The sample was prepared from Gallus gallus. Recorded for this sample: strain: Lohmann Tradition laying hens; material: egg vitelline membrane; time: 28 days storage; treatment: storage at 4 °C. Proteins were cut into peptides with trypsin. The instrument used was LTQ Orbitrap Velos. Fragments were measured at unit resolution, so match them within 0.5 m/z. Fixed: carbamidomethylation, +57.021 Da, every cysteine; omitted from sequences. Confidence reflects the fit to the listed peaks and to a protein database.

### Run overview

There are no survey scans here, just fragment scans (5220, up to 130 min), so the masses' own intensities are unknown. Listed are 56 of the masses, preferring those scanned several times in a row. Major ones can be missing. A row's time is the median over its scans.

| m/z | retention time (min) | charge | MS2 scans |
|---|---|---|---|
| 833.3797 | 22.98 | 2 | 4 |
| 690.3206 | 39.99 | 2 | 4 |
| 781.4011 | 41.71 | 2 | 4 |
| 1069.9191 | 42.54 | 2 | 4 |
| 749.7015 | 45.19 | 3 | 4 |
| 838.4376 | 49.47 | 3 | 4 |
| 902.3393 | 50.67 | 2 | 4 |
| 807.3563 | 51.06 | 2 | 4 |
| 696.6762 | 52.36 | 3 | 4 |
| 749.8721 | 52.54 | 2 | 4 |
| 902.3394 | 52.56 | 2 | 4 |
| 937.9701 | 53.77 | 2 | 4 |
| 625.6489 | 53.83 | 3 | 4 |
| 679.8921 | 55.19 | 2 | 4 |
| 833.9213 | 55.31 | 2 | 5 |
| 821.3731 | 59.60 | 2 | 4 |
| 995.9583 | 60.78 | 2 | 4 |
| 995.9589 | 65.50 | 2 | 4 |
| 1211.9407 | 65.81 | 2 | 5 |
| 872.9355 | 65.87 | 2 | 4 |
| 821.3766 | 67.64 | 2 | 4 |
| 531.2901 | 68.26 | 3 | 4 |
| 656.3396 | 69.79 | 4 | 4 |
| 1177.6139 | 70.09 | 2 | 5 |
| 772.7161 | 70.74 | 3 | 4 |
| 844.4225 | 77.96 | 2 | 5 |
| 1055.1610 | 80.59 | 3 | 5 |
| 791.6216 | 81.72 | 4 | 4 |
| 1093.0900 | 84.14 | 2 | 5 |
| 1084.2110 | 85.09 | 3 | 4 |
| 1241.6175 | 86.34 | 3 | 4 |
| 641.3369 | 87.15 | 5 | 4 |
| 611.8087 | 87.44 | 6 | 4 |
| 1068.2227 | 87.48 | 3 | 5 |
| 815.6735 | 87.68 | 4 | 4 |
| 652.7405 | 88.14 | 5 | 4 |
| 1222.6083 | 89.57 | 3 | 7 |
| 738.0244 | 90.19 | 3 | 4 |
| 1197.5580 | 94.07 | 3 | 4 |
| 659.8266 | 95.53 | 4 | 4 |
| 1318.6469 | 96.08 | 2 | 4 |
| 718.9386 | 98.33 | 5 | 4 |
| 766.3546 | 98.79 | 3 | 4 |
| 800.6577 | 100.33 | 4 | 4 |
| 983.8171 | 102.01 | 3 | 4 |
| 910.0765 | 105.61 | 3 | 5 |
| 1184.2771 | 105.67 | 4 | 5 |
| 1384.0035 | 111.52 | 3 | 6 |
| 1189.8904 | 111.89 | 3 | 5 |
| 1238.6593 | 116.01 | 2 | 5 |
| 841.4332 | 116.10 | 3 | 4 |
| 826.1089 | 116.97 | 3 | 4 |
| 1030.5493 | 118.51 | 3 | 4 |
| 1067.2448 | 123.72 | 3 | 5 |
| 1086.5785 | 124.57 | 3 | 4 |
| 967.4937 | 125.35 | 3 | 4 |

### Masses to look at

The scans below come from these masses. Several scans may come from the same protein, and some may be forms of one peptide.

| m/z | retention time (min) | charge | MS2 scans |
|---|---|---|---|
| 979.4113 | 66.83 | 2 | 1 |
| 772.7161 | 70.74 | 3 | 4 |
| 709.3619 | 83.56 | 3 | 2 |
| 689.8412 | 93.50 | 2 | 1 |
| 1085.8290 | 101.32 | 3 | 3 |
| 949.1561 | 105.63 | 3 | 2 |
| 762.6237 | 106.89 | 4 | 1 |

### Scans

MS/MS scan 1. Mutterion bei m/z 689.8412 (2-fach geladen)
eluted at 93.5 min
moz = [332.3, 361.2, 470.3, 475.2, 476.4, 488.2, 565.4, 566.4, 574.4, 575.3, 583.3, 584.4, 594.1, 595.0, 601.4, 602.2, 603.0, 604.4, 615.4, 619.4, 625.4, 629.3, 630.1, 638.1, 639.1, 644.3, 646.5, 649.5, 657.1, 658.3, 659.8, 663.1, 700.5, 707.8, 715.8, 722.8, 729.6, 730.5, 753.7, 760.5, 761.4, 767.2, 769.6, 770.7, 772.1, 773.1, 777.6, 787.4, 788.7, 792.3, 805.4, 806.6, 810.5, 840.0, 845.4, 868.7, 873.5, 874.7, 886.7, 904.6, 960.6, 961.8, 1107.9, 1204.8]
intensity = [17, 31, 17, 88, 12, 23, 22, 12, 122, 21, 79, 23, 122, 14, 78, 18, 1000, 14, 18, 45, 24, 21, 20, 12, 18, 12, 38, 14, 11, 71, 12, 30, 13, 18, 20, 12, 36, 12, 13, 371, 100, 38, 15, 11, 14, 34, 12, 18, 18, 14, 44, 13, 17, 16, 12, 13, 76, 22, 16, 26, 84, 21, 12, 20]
Potential peptides: {"SSPFSIWVNGER": "99%"}
From: Clusterin (CLU, A0A8V0Y0J2)
Identified fragments: 361.2: y(3)+, 475.2: y(4)+, 476.4: y(4)+ isotope, 488.2: b(5)-H2O+, 574.4: y(5)+, 575.3: y(5)+ isotope, 594.1: y(10)-H2O++, 601.4: b(6)-H2O+, 602.2: b(6)-H2O+ isotope, 603.0: y(10)++, 619.4: b(6)+, 646.5: y(11)++, 760.5: y(6)+, 761.4: y(6)+ isotope, 805.4: b(7)+, 873.5: y(7)+, 874.7: y(7)+ isotope, 904.6: b(8)+, 960.6: y(8)+, 961.8: y(8)+ isotope

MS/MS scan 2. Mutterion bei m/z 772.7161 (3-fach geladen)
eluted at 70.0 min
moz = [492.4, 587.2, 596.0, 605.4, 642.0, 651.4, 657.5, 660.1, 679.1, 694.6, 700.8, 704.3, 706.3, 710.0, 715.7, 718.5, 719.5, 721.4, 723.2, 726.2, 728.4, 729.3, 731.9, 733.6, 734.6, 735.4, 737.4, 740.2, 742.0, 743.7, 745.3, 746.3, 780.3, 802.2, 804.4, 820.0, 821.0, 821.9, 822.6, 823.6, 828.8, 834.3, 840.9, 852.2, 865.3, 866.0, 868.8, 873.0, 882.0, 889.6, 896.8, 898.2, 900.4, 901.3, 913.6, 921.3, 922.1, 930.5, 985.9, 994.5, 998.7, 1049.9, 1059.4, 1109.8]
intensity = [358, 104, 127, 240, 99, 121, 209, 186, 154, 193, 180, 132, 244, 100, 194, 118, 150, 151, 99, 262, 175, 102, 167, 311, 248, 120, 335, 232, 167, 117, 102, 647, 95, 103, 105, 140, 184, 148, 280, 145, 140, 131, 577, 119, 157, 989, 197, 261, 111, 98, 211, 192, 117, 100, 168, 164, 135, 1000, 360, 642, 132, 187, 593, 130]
Potential peptides: {"VTEQESKPVQMM(+31.99)YQIGLFR": "80%", "VTEQESKPVQM(+31.99)MYQIGLFR": "5%"}
Too few site-determining ions to place the modification firmly.
From: Ovalbumin (SERPINB14, P01012)
Identified fragments (top candidate): 492.4: y(4)+, 587.2: b(5)+, 596.0: y(9)++, 605.4: y(5)+, 660.1: y(10)++, 733.6: y(6)+, 998.7: b(9)+

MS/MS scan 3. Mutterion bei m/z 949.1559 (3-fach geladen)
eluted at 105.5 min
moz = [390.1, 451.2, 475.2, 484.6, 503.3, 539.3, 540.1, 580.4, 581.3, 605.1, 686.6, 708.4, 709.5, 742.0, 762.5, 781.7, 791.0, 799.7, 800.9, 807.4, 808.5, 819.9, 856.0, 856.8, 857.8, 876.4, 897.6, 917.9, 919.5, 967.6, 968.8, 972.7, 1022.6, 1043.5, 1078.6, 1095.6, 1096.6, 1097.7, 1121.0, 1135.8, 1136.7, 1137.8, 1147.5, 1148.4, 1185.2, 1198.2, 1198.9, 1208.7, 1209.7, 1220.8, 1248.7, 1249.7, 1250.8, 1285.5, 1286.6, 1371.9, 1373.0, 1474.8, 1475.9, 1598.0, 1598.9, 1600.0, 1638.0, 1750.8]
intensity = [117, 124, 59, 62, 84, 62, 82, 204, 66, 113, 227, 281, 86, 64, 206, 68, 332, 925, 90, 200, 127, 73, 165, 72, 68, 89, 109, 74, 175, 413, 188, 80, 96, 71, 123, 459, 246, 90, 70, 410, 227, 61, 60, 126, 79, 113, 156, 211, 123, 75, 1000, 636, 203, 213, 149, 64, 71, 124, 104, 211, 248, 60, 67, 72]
Potential peptides: {"LYAEERYPILPEYLQCVKELYR": "99%"}
From: Ovalbumin (SERPINB14, P01012)
Identified fragments: 451.2: y(3)+, 484.6: y(7)++, 580.4: y(4)+, 581.3: y(4)+ isotope, 605.1: y(9)++, 686.6: y(10)++, 708.4: y(5)+, 709.5: y(5)+ isotope, 762.5: b(6)+, 799.7: y(12)++, 807.4: y(6)+, 808.5: y(6)+ isotope, 856.0: y(13)++, 876.4: b(14)++, 967.6: y(7)+, 1022.6: b(8)+, 1078.6: y(8)-NH3+, 1095.6: y(8)+, 1096.6: y(8)+ isotope, 1135.8: b(9)+, 1136.7: b(9)+ isotope, 1185.2: y(18)++, 1198.2: b(19)++, 1208.7: y(9)+, 1209.7: y(9)+ isotope, 1220.8: a(10)+, 1248.7: b(10)+, 1285.5: y(20)++, 1371.9: y(10)+, 1474.8: b(12)+, 1475.9: b(12)+ isotope, 1638.0: b(13)+, 1750.8: b(14)+

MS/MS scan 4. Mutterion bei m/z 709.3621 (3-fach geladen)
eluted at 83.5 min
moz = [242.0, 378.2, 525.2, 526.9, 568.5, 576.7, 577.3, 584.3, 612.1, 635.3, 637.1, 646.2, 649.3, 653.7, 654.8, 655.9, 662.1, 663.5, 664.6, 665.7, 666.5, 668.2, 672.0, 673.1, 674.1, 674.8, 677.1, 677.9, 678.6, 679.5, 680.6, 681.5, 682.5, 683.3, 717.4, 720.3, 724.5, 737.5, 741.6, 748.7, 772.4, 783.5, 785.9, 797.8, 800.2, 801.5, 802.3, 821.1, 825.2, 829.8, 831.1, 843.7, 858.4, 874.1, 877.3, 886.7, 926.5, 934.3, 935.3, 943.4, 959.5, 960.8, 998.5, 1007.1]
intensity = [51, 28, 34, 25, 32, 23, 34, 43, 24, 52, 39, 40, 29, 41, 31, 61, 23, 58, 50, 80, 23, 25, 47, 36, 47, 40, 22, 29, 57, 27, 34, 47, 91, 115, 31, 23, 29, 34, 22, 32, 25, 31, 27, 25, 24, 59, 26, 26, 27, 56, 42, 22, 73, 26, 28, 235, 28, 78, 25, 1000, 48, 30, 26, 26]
Potential peptides: {"LQLNNLRAEDTGIYFCAK": "99%"}
From: Ig-like domain-containing protein (A0A8V0XA34)
Identified fragments: 242.0: b(2)+, 378.2: y(3)+, 525.2: y(4)+, 665.7: y(17)-H2O+++, 858.4: y(7)+, 886.7: y(15)++, 943.4: y(16)++, 959.5: y(8)+

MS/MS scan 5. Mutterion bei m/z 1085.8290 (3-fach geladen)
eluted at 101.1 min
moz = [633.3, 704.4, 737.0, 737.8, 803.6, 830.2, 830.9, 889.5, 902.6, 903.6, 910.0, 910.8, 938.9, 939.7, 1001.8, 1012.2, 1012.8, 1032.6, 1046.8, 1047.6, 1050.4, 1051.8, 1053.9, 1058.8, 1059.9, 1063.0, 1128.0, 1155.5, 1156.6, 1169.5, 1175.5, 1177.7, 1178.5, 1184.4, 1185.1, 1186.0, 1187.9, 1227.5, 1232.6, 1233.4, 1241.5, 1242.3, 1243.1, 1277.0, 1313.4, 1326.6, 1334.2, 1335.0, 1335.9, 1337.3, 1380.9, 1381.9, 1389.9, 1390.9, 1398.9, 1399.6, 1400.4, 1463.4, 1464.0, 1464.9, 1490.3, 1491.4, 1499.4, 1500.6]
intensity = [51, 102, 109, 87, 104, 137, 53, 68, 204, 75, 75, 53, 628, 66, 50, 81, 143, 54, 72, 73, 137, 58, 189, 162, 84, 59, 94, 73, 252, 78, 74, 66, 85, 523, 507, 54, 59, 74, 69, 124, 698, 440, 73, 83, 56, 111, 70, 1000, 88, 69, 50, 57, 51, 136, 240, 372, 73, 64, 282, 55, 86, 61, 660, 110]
Potential peptides: {"VCAEEWNGGETFGCSVREEGVVVAEESIR": "99%"}
From: Ig-like domain-containing protein (A0A8V0XEJ5)
Identified fragments: 633.3: y(5)+, 704.4: y(6)+, 737.0: y(13)++, 803.6: y(7)+, 830.2: y(15)++, 889.5: b(7)+, 902.6: y(8)+, 903.6: y(8)+ isotope, 910.0: y(16)++, 938.9: y(17)++, 1001.8: y(9)+, 1012.2: y(18)++, 1058.8: y(10)+, 1059.9: y(10)+ isotope, 1128.0: b(20)++, 1177.7: b(21)++, 1184.4: y(22)++, 1187.9: y(11)+, 1233.4: b(11)+, 1241.5: y(23)++, 1277.0: b(23)++, 1334.2: y(24)++, 1398.9: y(25)++, 1463.4: y(26)++

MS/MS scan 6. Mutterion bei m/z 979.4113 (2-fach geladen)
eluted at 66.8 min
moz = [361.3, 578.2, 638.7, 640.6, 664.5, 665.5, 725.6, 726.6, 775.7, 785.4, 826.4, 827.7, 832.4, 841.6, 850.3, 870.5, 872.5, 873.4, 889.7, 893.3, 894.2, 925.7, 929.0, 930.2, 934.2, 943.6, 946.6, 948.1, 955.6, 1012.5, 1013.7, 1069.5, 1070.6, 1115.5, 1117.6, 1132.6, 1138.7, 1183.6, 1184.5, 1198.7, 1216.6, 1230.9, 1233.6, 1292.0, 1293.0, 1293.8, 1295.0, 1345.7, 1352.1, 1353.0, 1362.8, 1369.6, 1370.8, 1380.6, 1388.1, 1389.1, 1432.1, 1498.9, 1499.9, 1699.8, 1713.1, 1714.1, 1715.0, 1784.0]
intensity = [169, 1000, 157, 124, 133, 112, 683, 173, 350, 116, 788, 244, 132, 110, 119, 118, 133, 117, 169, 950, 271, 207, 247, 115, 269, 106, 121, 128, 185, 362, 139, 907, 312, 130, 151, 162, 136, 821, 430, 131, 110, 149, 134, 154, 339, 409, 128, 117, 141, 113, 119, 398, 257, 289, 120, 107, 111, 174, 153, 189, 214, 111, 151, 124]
Potential peptides: {"VCAEEWNGGETFGCSVR": "99%"}
From: Ig-like domain-containing protein (A0A8V0XEJ5)
Identified fragments: 361.3: y(3)+, 578.2: y(5)+, 725.6: y(6)+, 726.6: y(6)+ isotope, 826.4: y(7)+, 872.5: b(7)-NH3+, 946.6: b(8)+, 955.6: y(8)+, 1012.5: y(9)+, 1069.5: y(10)+, 1070.6: y(10)+ isotope, 1115.5: b(10)-NH3+, 1132.6: b(10)+, 1183.6: y(11)+, 1184.5: y(11)+ isotope, 1216.6: b(11)-NH3+, 1233.6: b(11)+, 1369.6: y(12)+, 1370.8: y(12)+ isotope, 1380.6: b(12)+, 1498.9: y(13)+, 1499.9: y(13)+ isotope, 1784.0: b(16)+

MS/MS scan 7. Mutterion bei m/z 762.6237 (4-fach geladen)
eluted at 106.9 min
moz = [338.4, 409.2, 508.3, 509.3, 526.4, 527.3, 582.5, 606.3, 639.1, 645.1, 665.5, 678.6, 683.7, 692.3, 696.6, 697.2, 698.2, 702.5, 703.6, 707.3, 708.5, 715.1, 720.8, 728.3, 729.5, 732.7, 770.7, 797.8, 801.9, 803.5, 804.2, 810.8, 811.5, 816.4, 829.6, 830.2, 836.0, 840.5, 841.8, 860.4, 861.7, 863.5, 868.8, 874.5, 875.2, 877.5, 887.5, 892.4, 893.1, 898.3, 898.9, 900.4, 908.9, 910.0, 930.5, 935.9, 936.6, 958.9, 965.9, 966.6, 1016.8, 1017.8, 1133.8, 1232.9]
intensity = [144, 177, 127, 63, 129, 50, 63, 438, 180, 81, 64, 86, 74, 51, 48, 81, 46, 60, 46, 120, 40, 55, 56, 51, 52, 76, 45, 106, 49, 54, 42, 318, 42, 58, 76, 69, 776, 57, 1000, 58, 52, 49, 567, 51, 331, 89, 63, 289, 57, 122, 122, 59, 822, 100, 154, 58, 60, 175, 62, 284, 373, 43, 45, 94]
Potential peptides: {"EILAVDCSQTDPVQSQLREQFEDALR": "99%"}
From: Clusterin (CLU, A0A8V0Y0J2)
Identified fragments: 338.4: b(3)-H2O+, 526.4: b(5)+, 527.3: b(5)+ isotope, 606.3: y(15)+++, 732.7: y(6)-H2O+, 810.8: y(13)++, 841.8: y(21)+++, 860.4: y(14)++, 861.7: y(7)-NH3+, 908.9: y(15)++, 1016.8: b(9)+ or y(17)++, 1232.9: b(11)+

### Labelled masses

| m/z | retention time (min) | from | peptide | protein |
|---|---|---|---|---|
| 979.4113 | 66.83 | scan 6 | VCAEEWNGGETFGCSVR | Ig-like domain-containing protein (A0A8V0XEJ5) |
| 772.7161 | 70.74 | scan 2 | VTEQESKPVQMM(+31.99)YQIGLFR (site uncertain) | SERPINB14 |
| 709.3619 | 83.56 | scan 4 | LQLNNLRAEDTGIYFCAK | Ig-like domain-containing protein (A0A8V0XA34) |
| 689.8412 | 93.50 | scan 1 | SSPFSIWVNGER | CLU |
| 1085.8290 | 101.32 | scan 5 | VCAEEWNGGETFGCSVREEGVVVAEESIR | Ig-like domain-containing protein (A0A8V0XEJ5) |
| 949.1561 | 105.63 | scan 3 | LYAEERYPILPEYLQCVKELYR | SERPINB14 |
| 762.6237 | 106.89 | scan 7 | EILAVDCSQTDPVQSQLREQFEDALR | CLU |

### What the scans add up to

- Scans 1 and 7: 2 peptides of Clusterin (CLU, A0A8V0Y0J2). These scans cover residues 198-209 and 360-385 of its 503 residues.
- Scans 2 and 3: 2 peptides of Ovalbumin (SERPINB14, P01012). These scans cover residues 106-127 and 201-219 of its 386 residues.
- Scans 5 and 6: 2 peptides of Ig-like domain-containing protein (A0A8V0XEJ5). These scans cover residues 187-215 of its 275 residues.